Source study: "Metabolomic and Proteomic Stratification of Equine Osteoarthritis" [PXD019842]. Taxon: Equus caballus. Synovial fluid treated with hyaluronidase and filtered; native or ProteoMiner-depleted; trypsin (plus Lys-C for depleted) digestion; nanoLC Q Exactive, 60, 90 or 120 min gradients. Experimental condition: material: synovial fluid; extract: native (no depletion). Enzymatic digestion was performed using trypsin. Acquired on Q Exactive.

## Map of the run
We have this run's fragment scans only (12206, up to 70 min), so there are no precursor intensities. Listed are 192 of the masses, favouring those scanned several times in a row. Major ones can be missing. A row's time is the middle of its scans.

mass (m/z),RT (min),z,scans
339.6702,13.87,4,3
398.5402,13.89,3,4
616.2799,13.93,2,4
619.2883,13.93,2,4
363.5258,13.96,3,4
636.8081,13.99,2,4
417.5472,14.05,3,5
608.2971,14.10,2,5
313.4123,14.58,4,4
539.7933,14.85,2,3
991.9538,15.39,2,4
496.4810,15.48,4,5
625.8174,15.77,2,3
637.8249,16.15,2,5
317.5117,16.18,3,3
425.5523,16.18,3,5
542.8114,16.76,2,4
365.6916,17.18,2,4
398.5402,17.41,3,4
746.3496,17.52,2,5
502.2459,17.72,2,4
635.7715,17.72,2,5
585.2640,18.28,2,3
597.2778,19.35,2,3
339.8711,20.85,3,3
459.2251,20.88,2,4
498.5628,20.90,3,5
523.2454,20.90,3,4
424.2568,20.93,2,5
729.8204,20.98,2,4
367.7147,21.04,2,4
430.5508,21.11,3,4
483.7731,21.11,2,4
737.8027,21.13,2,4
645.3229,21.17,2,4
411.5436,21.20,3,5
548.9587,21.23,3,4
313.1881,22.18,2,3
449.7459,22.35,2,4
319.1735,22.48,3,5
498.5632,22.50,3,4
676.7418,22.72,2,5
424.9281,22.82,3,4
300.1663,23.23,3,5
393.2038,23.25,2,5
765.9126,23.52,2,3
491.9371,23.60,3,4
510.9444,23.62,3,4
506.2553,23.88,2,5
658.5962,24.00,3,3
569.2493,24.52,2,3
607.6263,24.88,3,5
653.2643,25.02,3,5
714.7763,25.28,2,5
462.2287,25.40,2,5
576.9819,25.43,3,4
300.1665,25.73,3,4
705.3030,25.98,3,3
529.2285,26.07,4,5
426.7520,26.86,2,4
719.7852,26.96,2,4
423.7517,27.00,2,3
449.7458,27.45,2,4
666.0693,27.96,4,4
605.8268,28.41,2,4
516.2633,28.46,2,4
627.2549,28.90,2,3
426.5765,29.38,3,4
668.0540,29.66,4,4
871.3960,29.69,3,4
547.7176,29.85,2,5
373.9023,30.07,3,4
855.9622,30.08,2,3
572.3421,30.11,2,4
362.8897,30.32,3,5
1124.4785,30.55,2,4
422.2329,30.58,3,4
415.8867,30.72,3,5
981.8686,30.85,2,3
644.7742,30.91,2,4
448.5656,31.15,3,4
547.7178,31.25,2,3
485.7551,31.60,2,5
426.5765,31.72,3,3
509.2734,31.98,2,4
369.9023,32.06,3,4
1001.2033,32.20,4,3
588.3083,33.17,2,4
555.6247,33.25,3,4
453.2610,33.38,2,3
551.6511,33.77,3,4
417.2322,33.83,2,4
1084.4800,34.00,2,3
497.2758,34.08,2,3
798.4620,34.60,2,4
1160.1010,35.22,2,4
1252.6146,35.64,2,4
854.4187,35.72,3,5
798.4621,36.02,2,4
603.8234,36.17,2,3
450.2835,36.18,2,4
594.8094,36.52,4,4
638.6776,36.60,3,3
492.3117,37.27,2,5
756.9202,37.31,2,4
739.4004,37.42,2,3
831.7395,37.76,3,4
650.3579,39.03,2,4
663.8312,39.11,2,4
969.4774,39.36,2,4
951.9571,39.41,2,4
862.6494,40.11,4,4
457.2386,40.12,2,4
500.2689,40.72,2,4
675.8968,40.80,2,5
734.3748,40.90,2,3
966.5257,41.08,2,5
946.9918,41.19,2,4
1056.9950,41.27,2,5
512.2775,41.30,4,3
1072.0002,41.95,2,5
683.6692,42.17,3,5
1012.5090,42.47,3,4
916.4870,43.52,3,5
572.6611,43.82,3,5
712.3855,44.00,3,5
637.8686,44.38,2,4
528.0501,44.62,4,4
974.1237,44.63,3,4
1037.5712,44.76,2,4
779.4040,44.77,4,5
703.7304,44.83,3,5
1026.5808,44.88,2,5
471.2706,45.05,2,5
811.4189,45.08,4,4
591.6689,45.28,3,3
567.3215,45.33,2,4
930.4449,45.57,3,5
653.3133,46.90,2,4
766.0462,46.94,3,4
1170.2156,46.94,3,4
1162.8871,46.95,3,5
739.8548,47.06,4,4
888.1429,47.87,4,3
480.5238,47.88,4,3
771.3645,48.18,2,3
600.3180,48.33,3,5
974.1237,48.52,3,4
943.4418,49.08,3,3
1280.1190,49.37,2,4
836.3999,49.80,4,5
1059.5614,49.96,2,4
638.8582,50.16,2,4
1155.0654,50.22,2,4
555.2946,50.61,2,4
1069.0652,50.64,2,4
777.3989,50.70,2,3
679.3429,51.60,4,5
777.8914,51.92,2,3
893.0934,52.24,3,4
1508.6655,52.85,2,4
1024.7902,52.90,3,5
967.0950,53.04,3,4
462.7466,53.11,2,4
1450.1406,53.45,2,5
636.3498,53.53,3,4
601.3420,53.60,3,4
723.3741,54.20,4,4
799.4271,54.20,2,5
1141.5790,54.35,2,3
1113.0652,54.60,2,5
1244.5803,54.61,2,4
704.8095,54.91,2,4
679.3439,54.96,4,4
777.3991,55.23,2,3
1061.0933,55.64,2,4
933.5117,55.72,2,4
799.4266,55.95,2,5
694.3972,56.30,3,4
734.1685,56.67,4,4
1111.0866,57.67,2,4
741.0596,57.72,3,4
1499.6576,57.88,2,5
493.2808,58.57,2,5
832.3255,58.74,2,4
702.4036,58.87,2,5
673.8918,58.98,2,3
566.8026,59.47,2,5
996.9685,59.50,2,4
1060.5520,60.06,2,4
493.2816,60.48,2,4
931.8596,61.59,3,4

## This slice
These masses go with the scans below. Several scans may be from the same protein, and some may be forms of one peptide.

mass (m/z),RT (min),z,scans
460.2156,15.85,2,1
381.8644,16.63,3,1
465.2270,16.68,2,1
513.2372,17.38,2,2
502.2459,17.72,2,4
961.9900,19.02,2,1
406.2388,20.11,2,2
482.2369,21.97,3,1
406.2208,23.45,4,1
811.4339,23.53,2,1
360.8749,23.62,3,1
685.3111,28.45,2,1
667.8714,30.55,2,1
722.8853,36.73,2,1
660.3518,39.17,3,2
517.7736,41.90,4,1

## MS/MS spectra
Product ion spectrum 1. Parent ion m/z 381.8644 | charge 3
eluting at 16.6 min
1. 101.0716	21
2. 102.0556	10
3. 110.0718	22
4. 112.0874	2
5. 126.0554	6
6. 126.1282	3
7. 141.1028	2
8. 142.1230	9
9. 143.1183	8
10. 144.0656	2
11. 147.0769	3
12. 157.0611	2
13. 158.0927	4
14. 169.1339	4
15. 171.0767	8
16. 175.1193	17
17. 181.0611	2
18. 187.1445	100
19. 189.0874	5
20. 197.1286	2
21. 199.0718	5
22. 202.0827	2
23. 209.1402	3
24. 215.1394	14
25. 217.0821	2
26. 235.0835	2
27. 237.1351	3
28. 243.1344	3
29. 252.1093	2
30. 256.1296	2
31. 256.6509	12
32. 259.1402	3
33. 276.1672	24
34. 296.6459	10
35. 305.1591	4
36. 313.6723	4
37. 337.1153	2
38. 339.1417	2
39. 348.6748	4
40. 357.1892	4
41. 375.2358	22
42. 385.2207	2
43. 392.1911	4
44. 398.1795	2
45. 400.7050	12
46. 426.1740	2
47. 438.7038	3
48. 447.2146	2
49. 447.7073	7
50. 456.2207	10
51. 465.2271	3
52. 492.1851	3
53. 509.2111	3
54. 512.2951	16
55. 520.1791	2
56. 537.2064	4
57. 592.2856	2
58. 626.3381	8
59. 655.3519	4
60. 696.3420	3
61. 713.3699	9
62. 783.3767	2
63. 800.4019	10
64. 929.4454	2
Suggested sequence: TLESSNHVTR (very strong)
Interpreted peaks:
102.0556	E immonium
110.0718	H immonium
112.0874	R-NH3 immonium
158.0927	y(1)-NH3
175.1193	y(1)
187.1445	a(2)
189.0874	int ES-CO
197.1286	b(2)-H2O
199.0718	int ES-H2O
202.0827	int SN
209.1402	int HV-CO
215.1394	b(2)
217.0821	int ES
237.1351	int HV
243.1344	int LE
252.1093	int NH
256.6509	y(4)^2
259.1402	y(2)-NH3
276.1672	y(2)
305.1591	y(5)-NH3^2
313.6723	y(5)^2
339.1417	int SNH
348.6748	y(6)-NH3^2
357.1892	y(6)^2
375.2358	y(3)
392.1911	y(7)-NH3^2
400.7050	y(7)^2
426.1740	int SSNH
456.2207	y(8)-H2O^2
465.2271	y(8)^2
512.2951	y(4)
626.3381	y(5)
696.3420	y(6)-NH3
713.3699	y(6)
783.3767	y(7)-NH3
800.4019	y(7)
929.4454	y(8)

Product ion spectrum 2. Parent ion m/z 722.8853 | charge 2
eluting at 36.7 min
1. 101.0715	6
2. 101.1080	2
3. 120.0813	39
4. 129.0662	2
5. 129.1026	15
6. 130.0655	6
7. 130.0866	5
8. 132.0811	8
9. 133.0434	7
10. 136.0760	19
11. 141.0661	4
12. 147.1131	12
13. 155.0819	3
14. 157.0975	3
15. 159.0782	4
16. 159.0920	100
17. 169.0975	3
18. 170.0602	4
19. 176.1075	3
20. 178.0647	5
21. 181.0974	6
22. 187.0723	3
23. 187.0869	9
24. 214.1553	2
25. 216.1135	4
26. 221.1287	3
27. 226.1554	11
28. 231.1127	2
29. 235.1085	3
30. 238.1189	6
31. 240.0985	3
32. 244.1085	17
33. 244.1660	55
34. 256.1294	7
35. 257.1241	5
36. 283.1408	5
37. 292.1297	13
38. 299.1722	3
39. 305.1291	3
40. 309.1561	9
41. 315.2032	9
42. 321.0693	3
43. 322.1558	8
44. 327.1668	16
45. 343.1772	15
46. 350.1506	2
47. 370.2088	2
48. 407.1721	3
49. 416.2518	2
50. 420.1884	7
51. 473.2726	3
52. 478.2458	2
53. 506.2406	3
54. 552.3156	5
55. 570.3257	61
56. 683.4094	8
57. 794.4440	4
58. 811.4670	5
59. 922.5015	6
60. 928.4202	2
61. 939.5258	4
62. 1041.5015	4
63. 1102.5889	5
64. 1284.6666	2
Suggested sequence: VGWYQQIPGTAPK (very strong)
Interpreted peaks:
101.0715	Q immonium
101.1080	K immonium
129.1026	a(2)
130.0866	y(1)-NH3
136.0760	Y immonium
141.0661	int GT-H2O
147.1131	y(1)
155.0819	int PG
157.0975	b(2)
159.0782	int GT
159.0920	W immonium
169.0975	int AP
216.1135	int GW-CO
226.1554	y(2)-H2O
238.1189	int PGT-H2O
244.1085	int GW
244.1660	y(2)
256.1294	int PGT
257.1241	int QQ
292.1297	int YQ
315.2032	y(3)
322.1558	int WY-CO
327.1668	int PGTA
343.1772	b(3)
350.1506	int WY
370.2088	int QQI
407.1721	int GWY
416.2518	y(4)
420.1884	int YQQ
473.2726	y(5)
478.2458	a(4)
506.2406	b(4)
552.3156	y(6)-H2O
570.3257	y(6)
683.4094	y(7)
794.4440	y(8)-NH3
811.4670	y(8)
922.5015	y(9)-NH3
939.5258	y(9)
1102.5889	y(10)

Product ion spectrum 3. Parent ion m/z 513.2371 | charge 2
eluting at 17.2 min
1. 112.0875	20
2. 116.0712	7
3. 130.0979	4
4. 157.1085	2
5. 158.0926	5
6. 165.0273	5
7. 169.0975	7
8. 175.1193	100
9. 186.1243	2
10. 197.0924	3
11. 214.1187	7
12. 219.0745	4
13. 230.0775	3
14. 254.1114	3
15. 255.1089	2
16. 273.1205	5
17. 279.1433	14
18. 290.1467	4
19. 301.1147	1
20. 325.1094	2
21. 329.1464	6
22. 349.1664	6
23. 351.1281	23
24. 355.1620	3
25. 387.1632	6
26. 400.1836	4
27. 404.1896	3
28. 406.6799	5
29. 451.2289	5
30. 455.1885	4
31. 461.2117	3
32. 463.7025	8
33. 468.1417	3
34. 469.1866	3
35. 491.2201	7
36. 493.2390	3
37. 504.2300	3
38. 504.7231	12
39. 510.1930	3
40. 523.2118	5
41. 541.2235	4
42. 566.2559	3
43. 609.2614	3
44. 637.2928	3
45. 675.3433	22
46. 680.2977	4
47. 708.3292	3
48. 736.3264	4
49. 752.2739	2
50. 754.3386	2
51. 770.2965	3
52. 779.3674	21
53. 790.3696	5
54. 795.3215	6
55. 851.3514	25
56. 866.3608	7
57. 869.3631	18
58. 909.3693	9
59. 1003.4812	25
Suggested sequence: VNDAVTNDR with a sodium ion in place of a proton (+21.982 Da) (unlocalised) (strong)
Interpreted peaks:
112.0875	R-NH3 immonium
157.1085	y(1)-H2O
158.0926	y(1)-NH3
175.1193	y(1)
186.1243	a(2)
197.0924	b(2)-NH3
214.1187	b(2)
230.0775	int ND
273.1205	y(2)-NH3
290.1467	y(2)
351.1281	b(3)
387.1632	y(3)-NH3
404.1896	y(3)
406.6799	y(7)^2
455.1885	y(8)-NH3^2
463.7025	y(8)^2
504.2300	parent-H2O^2
504.7231	parent-NH3^2
675.3433	y(6)
708.3292	a(7)
736.3264	b(7)
795.3215	y(7)-NH3
851.3514	b(8)
909.3693	y(8)-NH3

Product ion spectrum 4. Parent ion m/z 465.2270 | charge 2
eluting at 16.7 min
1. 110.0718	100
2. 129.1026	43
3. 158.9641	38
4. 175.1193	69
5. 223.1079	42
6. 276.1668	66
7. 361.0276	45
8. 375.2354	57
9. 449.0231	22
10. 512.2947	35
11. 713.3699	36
Against scan 1, the neutral mass is about 214.13 Da lighter. Recurring here: scan 1's y(1), y(2), y(3), y(4) and y(6).
Suggested sequence: ESSNHVTR (very strong)
Interpreted peaks:
110.0718	H immonium
175.1193	y(1)
276.1668	y(2)
375.2354	y(3)
512.2947	y(4)
713.3699	y(6)

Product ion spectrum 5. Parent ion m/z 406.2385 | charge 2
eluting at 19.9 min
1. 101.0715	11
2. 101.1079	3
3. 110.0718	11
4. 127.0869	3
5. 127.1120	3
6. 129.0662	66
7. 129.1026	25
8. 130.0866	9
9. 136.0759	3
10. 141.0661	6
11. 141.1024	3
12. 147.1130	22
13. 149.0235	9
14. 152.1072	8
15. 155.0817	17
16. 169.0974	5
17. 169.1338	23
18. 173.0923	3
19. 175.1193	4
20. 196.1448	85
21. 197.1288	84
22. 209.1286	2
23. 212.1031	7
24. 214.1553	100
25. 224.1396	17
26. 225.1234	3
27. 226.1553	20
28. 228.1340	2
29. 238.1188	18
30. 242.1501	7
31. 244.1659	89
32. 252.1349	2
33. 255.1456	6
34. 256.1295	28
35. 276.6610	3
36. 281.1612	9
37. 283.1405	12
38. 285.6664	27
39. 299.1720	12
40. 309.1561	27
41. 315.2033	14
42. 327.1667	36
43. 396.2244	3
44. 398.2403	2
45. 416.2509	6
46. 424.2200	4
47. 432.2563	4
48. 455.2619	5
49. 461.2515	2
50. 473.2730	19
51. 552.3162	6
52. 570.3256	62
Against scan 2, the neutral mass is about 633.29 Da lighter. Recurring here: that scan's y(1), y(2), y(3), y(4), y(5) and y(6).
Suggested sequence: QIPGTAPK (very strong)
Interpreted peaks:
101.0715	a(1)
101.1079	K immonium
127.0869	int PG-CO
129.1026	y(1)-H2O
130.0866	y(1)-NH3
141.1024	int AP-CO
147.1130	y(1)
155.0817	int PG
169.0974	int AP
173.0923	int TA
214.1553	a(2)
224.1396	b(2)-H2O
225.1234	b(2)-NH3
226.1553	y(2)-H2O
228.1340	y(5)-H2O^2
238.1188	int PGT-H2O
242.1501	b(2)
244.1659	y(2)
256.1295	int PGT
276.6610	y(6)-H2O^2
285.6664	y(6)^2
315.2033	y(3)
327.1667	int PGTA
396.2244	b(4)
398.2403	y(4)-H2O
416.2509	y(4)
424.2200	int PGTAP
455.2619	y(5)-H2O
473.2730	y(5)
552.3162	y(6)-H2O
570.3256	y(6)

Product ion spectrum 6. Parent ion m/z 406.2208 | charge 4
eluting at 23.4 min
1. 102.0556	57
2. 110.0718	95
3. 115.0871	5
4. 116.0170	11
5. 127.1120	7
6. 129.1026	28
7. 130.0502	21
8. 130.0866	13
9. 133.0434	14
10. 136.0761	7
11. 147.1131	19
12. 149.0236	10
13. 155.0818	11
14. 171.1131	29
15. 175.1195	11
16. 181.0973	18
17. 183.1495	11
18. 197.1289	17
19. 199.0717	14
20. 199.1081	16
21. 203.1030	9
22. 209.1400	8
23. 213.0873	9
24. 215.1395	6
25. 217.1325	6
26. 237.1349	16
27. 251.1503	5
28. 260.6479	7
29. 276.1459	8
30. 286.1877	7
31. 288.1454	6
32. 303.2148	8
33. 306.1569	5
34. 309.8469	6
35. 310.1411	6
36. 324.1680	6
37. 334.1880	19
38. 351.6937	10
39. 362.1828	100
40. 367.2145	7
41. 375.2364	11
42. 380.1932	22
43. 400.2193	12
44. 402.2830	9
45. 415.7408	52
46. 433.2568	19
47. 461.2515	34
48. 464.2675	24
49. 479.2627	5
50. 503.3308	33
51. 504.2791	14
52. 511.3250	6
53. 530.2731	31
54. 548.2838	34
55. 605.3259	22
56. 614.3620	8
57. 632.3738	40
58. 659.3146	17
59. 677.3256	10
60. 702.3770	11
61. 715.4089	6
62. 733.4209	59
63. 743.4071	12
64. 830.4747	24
Suggested sequence: EIHVSEPPTETVRK (very strong)
Interpreted peaks:
102.0556	a(1)
110.0718	H immonium
129.1026	y(1)-H2O
130.0866	y(1)-NH3
147.1131	y(1)
171.1131	int PT-CO
181.0973	int PT-H2O
199.1081	int PT
209.1400	int HV-CO
215.1395	a(2)
237.1349	int HV
251.1503	int IH
286.1877	y(2)-NH3
303.2148	y(2)
306.1569	int HVS-H2O
309.8469	y(8)^3
324.1680	int HVS
362.1828	b(3)-H2O
367.2145	y(6)^2
380.1932	b(3)
402.2830	y(3)
415.7408	y(7)^2
461.2515	b(4)-H2O
464.2675	y(8)^2
479.2627	b(4)
503.3308	y(4)
548.2838	b(5)-H2O
614.3620	y(5)-H2O
632.3738	y(5)
677.3256	b(6)-H2O
715.4089	y(6)-H2O
733.4209	y(6)
830.4747	y(7)

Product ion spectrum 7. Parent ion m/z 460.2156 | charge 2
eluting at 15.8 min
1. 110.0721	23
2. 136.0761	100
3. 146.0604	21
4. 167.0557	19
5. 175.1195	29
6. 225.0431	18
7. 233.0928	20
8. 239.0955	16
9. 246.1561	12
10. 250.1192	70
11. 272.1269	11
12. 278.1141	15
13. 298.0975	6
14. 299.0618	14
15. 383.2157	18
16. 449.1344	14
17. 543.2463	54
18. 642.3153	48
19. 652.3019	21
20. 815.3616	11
Suggested sequence: NYVC[+57.0215]HAR (very strong)
Interpreted peaks:
110.0721	H immonium
136.0761	Y immonium
175.1195	y(1)
246.1561	y(2)
250.1192	a(2)
272.1269	y(4)^2
278.1141	b(2)
298.0975	int C[+57.0215]H
383.2157	y(3)
543.2463	y(4)
642.3153	y(5)

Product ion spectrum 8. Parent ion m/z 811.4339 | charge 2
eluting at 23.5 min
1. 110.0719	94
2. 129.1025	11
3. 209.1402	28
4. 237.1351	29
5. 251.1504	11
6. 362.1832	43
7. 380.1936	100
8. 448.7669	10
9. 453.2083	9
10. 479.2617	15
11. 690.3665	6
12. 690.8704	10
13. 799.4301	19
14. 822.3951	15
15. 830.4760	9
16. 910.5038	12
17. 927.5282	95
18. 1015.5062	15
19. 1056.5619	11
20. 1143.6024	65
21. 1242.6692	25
Same neutral mass as scan 6, in a different charge state and at about the same time. Recurring here: that scan's b(3), b(4) and y(7).
Suggested sequence: EIHVSEPPTETVRK (strong)
Interpreted peaks:
110.0719	H immonium
129.1025	y(1)-H2O
209.1402	int HV-CO
237.1351	int HV
251.1504	int IH
362.1832	b(3)-H2O
380.1936	b(3)
453.2083	int HVSE
479.2617	b(4)
690.3665	y(12)^2
690.8704	y(12)^2 isotope
830.4760	y(7)
910.5038	y(8)-NH3
927.5282	y(8)
1056.5619	y(9)
1143.6024	y(10)
1242.6692	y(11)

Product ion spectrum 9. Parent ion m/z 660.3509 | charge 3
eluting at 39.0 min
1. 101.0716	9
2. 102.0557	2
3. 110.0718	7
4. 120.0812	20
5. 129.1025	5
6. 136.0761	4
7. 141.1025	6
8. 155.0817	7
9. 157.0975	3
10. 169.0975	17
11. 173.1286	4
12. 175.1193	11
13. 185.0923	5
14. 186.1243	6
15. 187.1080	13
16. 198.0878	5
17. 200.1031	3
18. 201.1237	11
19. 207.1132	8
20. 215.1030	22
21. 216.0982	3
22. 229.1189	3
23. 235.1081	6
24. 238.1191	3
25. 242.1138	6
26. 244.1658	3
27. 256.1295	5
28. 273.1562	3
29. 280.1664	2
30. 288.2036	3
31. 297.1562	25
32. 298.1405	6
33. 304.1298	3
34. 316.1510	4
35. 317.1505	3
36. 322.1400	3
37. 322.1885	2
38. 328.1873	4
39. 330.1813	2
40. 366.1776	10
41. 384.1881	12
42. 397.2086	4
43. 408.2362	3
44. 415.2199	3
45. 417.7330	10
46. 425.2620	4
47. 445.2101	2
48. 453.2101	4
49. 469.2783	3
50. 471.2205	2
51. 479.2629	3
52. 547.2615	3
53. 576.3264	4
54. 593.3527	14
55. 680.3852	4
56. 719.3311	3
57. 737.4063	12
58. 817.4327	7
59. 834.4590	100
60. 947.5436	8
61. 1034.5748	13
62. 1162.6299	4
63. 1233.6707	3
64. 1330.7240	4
Suggested sequence: VDLSFSPAQSLPGSPAHLR (very strong)
Interpreted peaks:
101.0716	Q immonium
110.0718	H immonium
120.0812	F immonium
141.1025	int PA-CO
155.0817	int PG
157.0975	int SP-CO
169.0975	int PA
173.1286	int LS-CO
175.1193	y(1)
185.0923	int SP
187.1080	a(2)
198.0878	int QS-H2O
200.1031	int AQ
201.1237	int LS
207.1132	int SF-CO
215.1030	b(2)
216.0982	int QS
229.1189	int DL
235.1081	int SF
238.1191	int SPA-H2O
242.1138	int PGS
256.1295	int SPA
288.2036	y(2)
297.1562	int PAQ
298.1405	int DLS-H2O
304.1298	int SFS-H2O
316.1510	int DLS
322.1400	int SFS
322.1885	int AHL
328.1873	b(3)
384.1881	int SPAQ
397.2086	b(4)-H2O
408.2362	y(3)-NH3
415.2199	b(4)
417.7330	y(8)^2
425.2620	y(3)
547.2615	int PGSPAH
576.3264	y(5)-NH3
593.3527	y(5)
680.3852	y(6)
737.4063	y(7)
817.4327	y(8)-NH3
834.4590	y(8)
947.5436	y(9)
1034.5748	y(10)
1162.6299	y(11)
1233.6707	y(12)
1330.7240	y(13)

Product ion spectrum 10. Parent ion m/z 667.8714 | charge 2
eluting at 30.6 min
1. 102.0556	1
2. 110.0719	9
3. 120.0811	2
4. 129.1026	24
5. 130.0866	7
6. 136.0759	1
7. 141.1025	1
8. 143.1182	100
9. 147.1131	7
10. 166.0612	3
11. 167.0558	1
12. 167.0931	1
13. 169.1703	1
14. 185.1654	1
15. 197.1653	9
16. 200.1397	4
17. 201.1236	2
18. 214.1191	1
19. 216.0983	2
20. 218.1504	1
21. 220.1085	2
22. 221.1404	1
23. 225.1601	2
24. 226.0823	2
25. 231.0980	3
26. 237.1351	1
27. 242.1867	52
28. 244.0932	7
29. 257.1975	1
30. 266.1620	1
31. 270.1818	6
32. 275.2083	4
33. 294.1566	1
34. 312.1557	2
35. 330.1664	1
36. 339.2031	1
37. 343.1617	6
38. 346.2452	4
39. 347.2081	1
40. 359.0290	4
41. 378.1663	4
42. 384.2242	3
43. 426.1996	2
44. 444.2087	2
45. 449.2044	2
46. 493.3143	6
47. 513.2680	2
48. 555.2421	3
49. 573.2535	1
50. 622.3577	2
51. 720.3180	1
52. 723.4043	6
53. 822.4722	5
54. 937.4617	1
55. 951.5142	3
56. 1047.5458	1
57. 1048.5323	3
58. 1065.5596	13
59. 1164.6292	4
Suggested sequence: no reliable match

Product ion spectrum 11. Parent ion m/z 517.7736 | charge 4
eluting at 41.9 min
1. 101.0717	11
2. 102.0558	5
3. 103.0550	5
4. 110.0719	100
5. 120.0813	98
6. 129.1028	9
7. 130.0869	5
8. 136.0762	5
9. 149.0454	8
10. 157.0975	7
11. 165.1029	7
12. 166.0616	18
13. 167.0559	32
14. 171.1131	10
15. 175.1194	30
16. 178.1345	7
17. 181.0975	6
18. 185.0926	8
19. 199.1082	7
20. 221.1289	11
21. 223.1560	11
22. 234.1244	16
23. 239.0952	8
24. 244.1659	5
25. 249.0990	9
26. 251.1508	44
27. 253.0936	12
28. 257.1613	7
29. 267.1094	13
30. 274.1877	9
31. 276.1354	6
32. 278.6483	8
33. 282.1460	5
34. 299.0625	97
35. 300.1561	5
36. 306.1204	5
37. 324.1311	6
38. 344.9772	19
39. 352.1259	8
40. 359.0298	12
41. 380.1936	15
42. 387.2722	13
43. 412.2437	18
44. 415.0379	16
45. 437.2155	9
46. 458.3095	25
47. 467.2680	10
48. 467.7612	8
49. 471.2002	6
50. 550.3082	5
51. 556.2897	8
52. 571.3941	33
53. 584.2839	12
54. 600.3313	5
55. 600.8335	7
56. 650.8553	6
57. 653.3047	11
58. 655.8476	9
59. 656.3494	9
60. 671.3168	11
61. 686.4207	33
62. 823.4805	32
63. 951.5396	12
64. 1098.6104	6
Suggested sequence: LHEGFSPTTFQHDLALVR (very strong)
Interpreted peaks:
101.0717	Q immonium
102.0558	E immonium
110.0719	H immonium
120.0813	F immonium
157.0975	int SP-CO
171.1131	int PT-CO
175.1194	y(1)
181.0975	int PT-H2O
185.0926	int SP
199.1082	int PT
223.1560	a(2)
249.0990	int HE-H2O
251.1508	b(2)
253.0936	int HD
257.1613	y(2)-NH3
267.1094	int HE
274.1877	y(2)
276.1354	int FQ
282.1460	int PTT-H2O
300.1561	int PTT
306.1204	int HEG-H2O
324.1311	int HEG
380.1936	b(3)
387.2722	y(3)
412.2437	y(7)^2
437.2155	b(4)
458.3095	y(4)
467.2680	y(8)-H2O^2
467.7612	y(8)-NH3^2
471.2002	int HEGF
556.2897	a(5)
571.3941	y(5)
584.2839	b(5)
600.3313	y(10)^2
600.8335	y(10)^2 isotope
650.8553	y(11)^2
653.3047	b(6)-H2O
671.3168	b(6)
686.4207	y(6)
823.4805	y(7)
951.5396	y(8)
1098.6104	y(9)

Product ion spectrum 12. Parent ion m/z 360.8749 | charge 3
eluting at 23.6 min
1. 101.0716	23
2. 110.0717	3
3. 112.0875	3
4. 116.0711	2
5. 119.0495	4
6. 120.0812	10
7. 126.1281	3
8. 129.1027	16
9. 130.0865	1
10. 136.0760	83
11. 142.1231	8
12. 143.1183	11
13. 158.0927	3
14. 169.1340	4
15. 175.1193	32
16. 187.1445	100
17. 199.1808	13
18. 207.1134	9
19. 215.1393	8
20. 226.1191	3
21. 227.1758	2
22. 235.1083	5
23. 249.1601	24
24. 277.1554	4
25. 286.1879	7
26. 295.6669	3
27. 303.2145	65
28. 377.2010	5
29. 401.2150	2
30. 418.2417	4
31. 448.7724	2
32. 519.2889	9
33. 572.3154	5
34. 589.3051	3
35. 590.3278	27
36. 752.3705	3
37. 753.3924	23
Suggested sequence: TLIYATN[+0.9840]KR (very strong)
Interpreted peaks:
112.0875	R-NH3 immonium
136.0760	Y immonium
158.0927	y(1)-NH3
175.1193	y(1)
187.1445	a(2)
199.1808	int LI-CO
207.1134	int YA-CO
215.1393	b(2)
227.1758	int LI
235.1083	int YA
249.1601	int IY-CO
277.1554	int IY
286.1879	y(2)-NH3
295.6669	y(5)^2
303.2145	y(2)
377.2010	y(6)^2
401.2150	y(3)-NH3
418.2417	y(3)
519.2889	y(4)
572.3154	y(5)-H2O
590.3278	y(5)
753.3924	y(6)

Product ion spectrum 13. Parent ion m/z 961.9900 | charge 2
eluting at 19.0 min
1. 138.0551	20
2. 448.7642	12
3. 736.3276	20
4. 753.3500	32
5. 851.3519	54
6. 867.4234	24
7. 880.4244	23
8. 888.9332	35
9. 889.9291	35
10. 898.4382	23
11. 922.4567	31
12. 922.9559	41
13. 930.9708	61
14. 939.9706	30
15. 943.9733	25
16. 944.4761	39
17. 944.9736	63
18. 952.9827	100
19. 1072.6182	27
Suggested sequence: VNDAVTNDRVQTTRPSK plus a sodium ion in place of a proton (+21.982 Da), site not determined (weak)
Interpreted peaks:
736.3276	b(7)
851.3519	b(8)
880.4244	b(16)-NH3^2
888.9332	b(16)^2
952.9827	parent-H2O^2
1072.6182	y(9)

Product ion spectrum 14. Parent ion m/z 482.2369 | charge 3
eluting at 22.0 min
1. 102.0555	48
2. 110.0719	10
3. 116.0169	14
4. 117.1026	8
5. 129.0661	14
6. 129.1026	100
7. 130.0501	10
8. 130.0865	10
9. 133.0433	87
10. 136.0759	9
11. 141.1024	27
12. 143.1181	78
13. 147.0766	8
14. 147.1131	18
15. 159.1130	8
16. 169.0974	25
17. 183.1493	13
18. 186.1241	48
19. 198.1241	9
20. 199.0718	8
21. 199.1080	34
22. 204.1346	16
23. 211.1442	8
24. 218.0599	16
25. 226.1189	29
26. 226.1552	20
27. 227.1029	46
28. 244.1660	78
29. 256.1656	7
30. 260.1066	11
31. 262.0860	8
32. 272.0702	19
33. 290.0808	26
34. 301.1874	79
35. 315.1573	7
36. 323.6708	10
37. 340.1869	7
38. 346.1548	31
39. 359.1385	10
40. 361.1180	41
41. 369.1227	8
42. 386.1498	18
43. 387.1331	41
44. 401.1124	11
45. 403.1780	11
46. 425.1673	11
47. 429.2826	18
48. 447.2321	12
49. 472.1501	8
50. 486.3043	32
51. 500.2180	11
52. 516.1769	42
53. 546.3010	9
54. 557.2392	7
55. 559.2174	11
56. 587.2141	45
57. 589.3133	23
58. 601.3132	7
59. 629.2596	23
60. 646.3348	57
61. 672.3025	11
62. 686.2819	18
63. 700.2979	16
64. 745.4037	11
Suggested sequence: LPEC[+57.0215]EAVC[+57.0215]GK[+57.0215]PK (moderate)
Interpreted peaks:
102.0555	E immonium
129.1026	y(1)-H2O
130.0865	y(1)-NH3
133.0433	C(cam) immonium
147.1131	y(1)
183.1493	a(2)
211.1442	b(2)
226.1552	y(2)-H2O
244.1660	y(2)
315.1573	y(5)-NH3^2
323.6708	y(5)^2
340.1869	b(3)
361.1180	int C[+57.0215]EA
369.1227	int PEC[+57.0215]-H2O
387.1331	int PEC[+57.0215]
403.1780	int C[+57.0215]GK[+57.0215]
429.2826	y(3)
486.3043	y(4)
500.2180	b(4)
516.1769	int PEC[+57.0215]E
587.2141	int PEC[+57.0215]EA
629.2596	b(5)
646.3348	y(5)
672.3025	a(6)
686.2819	int PEC[+57.0215]EAV
700.2979	b(6)
745.4037	y(6)

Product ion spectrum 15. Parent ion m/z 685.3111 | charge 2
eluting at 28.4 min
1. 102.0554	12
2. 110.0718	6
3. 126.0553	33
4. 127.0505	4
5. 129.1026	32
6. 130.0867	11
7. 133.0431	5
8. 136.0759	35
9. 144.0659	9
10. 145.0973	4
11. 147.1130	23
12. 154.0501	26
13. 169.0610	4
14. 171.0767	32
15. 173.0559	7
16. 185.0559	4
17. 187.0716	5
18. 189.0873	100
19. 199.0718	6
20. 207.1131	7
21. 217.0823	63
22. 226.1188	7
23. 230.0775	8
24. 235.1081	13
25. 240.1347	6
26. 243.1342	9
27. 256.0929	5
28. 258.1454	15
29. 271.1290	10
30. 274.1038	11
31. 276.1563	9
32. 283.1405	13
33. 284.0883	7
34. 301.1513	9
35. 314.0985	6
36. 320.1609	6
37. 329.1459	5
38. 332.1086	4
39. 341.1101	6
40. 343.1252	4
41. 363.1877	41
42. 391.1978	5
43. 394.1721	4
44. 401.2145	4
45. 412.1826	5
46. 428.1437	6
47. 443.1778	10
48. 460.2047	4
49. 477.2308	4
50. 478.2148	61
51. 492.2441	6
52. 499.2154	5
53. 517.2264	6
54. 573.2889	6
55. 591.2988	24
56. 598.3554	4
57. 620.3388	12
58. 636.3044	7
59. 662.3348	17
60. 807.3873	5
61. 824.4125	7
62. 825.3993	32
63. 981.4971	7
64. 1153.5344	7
Suggested sequence: SEGDGVYALN[+0.9840]SEK (very strong)
Interpreted peaks:
102.0554	E immonium
129.1026	y(1)-H2O
130.0867	y(1)-NH3
136.0759	Y immonium
147.1130	y(1)
169.0610	int EG-H2O
173.0559	int GD
187.0716	int EG
189.0873	a(2)
199.0718	b(2)-H2O
207.1131	int YA-CO
217.0823	b(2)
230.0775	int GDG
235.1081	int YA
256.0929	b(3)-H2O
258.1454	y(2)-H2O
274.1038	b(3)
276.1563	y(2)
314.0985	int N[+0.9840]SE-H2O
320.1609	int GVY
329.1459	int GDGV
332.1086	int N[+0.9840]SE
363.1877	y(3)
391.1978	int GVYA
428.1437	b(5)-H2O
460.2047	y(4)-H2O
478.2148	y(4)
573.2889	y(5)-H2O
591.2988	y(5)
662.3348	y(6)
807.3873	y(7)-H2O
825.3993	y(7)
981.4971	y(9)
1153.5344	y(11)

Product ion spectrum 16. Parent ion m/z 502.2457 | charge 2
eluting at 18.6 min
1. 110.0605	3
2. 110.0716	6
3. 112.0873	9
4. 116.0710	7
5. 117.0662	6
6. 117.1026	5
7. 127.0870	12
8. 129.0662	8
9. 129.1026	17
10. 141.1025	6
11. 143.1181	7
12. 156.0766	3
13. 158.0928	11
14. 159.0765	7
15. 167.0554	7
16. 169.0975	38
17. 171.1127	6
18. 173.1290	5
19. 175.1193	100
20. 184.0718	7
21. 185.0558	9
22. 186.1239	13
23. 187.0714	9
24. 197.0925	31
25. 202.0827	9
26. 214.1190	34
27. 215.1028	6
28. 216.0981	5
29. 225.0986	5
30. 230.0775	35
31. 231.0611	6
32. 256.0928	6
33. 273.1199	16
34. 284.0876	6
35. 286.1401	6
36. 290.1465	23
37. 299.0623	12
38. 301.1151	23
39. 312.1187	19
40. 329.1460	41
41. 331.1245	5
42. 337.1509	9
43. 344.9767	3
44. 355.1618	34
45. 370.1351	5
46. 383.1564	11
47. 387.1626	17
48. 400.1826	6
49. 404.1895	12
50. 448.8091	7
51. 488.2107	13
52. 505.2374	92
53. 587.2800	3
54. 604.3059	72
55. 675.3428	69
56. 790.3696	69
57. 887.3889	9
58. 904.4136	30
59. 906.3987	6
Against scan 3, this peptide measures about 21.98 Da lighter. Recurring here: that scan's b(2), y(1), y(2), y(3) and y(6). Moved by the same mass: that scan's b(3) to 329.1460.
Suggested sequence: VNDAVTNDR (very strong)
Interpreted peaks:
112.0873	R-NH3 immonium
143.1181	int AV-CO
158.0928	y(1)-NH3
159.0765	int DA-CO
171.1127	int AV
175.1193	y(1)
186.1239	a(2)
187.0714	int DA
197.0925	b(2)-NH3
202.0827	int ND-CO
214.1190	b(2)
216.0981	int TN
230.0775	int ND
273.1199	y(2)-NH3
286.1401	int DAV
290.1465	y(2)
301.1151	int NDA
312.1187	b(3)-NH3
329.1460	b(3)
331.1245	int TND
383.1564	b(4)-NH3
387.1626	y(3)-NH3
400.1826	b(4)
404.1895	y(3)
488.2107	y(4)-NH3
505.2374	y(4)
587.2800	y(5)-NH3
604.3059	y(5)
675.3428	y(6)
790.3696	y(7)
887.3889	y(8)-NH3
904.4136	y(8)

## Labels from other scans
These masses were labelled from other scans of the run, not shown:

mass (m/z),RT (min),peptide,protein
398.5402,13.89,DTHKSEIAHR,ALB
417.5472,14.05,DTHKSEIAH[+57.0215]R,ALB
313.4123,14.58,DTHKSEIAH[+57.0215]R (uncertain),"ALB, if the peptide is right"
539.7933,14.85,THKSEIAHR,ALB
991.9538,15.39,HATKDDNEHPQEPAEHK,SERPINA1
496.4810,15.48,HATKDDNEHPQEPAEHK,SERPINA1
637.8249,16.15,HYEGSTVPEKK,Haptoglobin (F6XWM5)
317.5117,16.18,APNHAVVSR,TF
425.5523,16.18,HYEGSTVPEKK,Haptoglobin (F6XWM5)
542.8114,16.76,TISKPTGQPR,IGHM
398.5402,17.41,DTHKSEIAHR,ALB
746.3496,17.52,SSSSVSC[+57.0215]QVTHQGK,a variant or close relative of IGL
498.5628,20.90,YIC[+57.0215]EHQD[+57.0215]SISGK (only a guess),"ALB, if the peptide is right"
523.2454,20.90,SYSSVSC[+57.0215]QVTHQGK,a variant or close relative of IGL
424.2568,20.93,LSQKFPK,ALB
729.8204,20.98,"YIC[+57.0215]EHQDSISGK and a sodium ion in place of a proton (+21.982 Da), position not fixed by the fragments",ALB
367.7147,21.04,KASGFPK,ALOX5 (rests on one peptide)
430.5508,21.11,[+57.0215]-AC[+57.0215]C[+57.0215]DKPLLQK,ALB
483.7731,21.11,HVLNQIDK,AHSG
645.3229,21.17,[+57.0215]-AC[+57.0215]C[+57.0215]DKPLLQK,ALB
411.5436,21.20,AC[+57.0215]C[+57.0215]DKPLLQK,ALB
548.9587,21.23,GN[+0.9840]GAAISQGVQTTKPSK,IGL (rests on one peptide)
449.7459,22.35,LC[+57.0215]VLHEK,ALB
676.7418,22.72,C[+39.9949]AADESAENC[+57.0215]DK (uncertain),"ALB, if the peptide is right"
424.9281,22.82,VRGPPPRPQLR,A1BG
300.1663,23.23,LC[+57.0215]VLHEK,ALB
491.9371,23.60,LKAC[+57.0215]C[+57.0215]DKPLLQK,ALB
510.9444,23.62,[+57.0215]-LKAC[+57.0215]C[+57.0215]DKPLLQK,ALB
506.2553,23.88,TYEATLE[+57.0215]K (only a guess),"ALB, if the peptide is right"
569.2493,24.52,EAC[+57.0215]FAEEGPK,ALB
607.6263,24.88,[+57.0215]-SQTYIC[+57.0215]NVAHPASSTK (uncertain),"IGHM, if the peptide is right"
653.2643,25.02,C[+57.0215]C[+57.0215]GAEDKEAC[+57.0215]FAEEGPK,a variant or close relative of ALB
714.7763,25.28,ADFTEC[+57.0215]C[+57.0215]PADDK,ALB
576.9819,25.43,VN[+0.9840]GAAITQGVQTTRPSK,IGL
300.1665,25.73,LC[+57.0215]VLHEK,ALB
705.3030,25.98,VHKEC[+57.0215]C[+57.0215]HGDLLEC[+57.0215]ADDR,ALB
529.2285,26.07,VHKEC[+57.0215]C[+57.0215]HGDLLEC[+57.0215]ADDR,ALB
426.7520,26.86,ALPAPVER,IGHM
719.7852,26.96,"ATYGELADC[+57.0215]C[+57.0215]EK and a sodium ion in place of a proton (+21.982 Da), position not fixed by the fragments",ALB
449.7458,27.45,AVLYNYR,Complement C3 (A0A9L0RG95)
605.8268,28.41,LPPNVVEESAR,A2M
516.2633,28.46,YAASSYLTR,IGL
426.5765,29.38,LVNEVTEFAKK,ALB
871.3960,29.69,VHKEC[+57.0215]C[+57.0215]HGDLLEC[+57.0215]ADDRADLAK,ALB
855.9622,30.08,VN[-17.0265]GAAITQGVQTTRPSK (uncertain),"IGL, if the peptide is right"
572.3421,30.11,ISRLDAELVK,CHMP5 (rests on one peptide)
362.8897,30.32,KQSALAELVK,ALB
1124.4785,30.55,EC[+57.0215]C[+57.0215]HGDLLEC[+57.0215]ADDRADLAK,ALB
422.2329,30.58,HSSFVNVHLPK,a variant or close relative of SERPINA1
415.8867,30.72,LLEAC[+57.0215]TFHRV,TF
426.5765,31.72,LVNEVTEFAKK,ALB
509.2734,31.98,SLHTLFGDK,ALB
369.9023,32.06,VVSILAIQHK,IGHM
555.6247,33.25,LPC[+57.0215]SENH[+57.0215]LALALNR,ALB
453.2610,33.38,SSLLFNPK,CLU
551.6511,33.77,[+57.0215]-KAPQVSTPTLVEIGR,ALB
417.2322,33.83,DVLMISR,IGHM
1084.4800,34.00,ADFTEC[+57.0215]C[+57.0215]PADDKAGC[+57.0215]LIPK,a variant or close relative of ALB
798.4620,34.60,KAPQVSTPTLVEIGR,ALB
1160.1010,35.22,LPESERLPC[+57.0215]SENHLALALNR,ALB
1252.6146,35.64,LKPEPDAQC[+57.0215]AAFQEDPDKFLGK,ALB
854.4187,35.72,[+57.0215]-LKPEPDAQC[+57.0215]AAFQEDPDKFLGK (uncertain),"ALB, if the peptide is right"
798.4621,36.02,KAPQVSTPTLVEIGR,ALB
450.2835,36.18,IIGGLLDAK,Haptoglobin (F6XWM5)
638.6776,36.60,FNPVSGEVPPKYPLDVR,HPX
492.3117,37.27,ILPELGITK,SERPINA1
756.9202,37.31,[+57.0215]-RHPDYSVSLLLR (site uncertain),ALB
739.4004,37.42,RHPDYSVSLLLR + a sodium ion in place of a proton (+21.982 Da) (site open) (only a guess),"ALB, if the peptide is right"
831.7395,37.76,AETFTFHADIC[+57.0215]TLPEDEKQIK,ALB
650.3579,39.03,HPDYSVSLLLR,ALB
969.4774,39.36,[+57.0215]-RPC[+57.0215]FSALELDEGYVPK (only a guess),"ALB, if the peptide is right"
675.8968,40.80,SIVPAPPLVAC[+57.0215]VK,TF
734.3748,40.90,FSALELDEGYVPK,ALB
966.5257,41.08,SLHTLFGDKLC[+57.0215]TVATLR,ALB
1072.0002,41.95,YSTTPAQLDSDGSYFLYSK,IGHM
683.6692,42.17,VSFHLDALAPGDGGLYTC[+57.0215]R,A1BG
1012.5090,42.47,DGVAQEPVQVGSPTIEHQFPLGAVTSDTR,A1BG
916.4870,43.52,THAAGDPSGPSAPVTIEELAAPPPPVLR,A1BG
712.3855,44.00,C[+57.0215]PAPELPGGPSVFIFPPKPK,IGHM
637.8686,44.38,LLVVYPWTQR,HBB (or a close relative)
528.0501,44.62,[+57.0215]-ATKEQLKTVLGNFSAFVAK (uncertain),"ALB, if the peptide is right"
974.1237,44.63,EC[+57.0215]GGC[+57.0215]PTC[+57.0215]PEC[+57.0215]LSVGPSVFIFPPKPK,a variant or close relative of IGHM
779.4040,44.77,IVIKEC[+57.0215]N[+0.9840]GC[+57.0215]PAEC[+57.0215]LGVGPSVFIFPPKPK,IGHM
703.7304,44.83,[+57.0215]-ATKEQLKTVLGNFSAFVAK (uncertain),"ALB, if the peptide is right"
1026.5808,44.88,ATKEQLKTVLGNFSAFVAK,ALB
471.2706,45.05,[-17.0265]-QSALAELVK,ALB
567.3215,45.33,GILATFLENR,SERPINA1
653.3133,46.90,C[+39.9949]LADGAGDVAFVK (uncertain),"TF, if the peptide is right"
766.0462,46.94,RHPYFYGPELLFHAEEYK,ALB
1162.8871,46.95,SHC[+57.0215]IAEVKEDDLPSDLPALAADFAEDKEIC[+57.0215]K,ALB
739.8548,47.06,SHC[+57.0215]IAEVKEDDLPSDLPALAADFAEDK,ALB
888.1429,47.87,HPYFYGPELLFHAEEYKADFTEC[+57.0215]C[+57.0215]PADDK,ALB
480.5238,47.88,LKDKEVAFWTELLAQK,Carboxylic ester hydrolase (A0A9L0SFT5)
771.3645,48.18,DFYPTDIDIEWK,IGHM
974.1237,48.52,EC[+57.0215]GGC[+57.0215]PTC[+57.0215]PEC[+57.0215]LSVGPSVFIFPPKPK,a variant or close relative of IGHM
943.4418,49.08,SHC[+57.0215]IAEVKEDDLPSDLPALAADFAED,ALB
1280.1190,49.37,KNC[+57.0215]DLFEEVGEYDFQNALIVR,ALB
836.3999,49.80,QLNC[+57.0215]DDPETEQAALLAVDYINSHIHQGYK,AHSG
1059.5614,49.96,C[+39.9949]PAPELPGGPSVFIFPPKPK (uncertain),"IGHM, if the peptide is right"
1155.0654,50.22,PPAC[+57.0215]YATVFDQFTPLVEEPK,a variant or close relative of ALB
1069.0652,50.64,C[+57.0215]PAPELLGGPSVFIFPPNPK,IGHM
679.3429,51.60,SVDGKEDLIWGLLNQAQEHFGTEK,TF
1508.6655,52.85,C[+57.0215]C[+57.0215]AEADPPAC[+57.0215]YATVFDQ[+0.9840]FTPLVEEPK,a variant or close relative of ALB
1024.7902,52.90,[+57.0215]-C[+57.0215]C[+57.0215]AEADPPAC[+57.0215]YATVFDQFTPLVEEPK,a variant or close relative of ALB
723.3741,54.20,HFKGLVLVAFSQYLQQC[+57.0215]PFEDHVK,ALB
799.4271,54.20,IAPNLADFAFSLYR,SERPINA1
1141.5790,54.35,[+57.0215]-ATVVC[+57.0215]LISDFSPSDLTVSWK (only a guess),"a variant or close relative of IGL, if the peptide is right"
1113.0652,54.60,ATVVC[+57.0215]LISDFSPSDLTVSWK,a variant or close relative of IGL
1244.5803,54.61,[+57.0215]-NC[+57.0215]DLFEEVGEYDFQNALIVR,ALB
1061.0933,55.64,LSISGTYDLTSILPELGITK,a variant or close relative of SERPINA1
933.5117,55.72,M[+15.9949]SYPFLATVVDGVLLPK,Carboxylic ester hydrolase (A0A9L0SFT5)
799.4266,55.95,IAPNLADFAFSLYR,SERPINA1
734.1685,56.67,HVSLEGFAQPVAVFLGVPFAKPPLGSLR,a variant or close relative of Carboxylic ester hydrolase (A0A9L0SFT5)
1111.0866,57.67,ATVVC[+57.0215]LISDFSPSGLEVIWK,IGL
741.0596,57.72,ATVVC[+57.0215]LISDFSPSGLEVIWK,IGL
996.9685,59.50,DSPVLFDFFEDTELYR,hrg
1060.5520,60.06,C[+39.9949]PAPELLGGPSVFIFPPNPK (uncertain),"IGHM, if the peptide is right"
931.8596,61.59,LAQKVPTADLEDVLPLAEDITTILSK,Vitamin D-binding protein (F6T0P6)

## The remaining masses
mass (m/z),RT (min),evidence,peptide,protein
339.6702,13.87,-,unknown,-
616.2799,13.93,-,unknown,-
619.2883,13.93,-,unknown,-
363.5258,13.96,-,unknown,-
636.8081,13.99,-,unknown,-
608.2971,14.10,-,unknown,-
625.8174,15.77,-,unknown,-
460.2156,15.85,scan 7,NYVC[+57.0215]HAR,IL1RAP
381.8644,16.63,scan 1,TLESSNHVTR,A2M
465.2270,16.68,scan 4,ESSNHVTR,A2M
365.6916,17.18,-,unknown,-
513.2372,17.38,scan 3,VNDAVTNDR with a sodium ion in place of a proton (+21.982 Da) (unlocalised),a variant or close relative of IGL
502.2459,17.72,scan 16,VNDAVTNDR,a variant or close relative of IGL
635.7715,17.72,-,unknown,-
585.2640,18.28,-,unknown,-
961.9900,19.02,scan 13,VNDAVTNDRVQTTRPSK with a sodium ion in place of a proton (+21.982 Da); the site is not settled (only a guess),"a variant or close relative of IGL, if the peptide is right"
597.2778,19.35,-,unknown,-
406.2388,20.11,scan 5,QIPGTAPK,IGL
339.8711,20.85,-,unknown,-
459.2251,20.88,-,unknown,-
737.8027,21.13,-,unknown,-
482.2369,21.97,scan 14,LPEC[+57.0215]EAVC[+57.0215]GK[+57.0215]PK (uncertain),"Haptoglobin (F6XWM5), if the peptide is right"
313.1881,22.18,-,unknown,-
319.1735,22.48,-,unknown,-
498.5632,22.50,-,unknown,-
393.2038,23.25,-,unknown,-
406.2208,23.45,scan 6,EIHVSEPPTETVRK,A2M
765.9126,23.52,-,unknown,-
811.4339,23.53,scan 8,EIHVSEPPTETVRK,A2M
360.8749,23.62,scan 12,TLIYATN[+0.9840]KR,a variant or close relative of IGL
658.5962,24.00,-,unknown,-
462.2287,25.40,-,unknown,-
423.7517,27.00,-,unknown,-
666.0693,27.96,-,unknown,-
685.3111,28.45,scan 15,SEGDGVYALN[+0.9840]SEK,Haptoglobin (F6XWM5)
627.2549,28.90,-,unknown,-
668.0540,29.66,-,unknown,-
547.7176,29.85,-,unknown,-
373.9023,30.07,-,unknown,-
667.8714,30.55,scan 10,unknown,-
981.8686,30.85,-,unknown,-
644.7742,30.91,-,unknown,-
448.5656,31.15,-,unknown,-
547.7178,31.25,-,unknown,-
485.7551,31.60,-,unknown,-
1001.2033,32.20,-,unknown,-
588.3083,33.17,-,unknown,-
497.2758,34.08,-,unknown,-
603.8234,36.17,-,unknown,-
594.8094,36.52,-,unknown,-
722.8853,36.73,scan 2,VGWYQQIPGTAPK,a variant or close relative of IGL
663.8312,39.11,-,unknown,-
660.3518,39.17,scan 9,VDLSFSPAQSLPGSPAHLR,A2M
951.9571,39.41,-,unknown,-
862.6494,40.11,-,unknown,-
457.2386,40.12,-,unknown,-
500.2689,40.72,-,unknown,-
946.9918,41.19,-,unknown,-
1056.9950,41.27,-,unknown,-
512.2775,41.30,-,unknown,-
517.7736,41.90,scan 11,LHEGFSPTTFQHDLALVR,F12
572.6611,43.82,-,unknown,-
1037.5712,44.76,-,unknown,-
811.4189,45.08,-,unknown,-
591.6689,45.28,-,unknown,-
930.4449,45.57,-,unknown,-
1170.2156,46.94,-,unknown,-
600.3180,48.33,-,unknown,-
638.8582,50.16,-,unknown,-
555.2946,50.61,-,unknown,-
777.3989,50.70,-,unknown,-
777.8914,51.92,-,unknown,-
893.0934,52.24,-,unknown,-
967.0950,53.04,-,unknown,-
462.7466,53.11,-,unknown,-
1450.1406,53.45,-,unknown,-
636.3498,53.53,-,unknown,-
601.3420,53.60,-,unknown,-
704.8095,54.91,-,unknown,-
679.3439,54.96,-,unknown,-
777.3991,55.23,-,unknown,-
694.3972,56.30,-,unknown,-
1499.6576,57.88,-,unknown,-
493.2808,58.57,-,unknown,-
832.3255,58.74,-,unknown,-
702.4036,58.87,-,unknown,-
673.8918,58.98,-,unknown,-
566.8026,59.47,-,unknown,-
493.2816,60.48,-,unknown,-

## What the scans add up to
- Scans 1, 4, 6, 8 and 9: 4 peptides of Alpha-2-macroglobulin (A2M, F6RI47). These scans cover residues 568-586, 723-736 and 1400-1409 of its 1476 residues.
- Scans 2, 3, 5, 12 and 16: 4 peptides of Immmunoglobulin lambda light chain variable region (IGL, A0A0A1E6K4) or of its close relatives. Scan 13 may belong here too.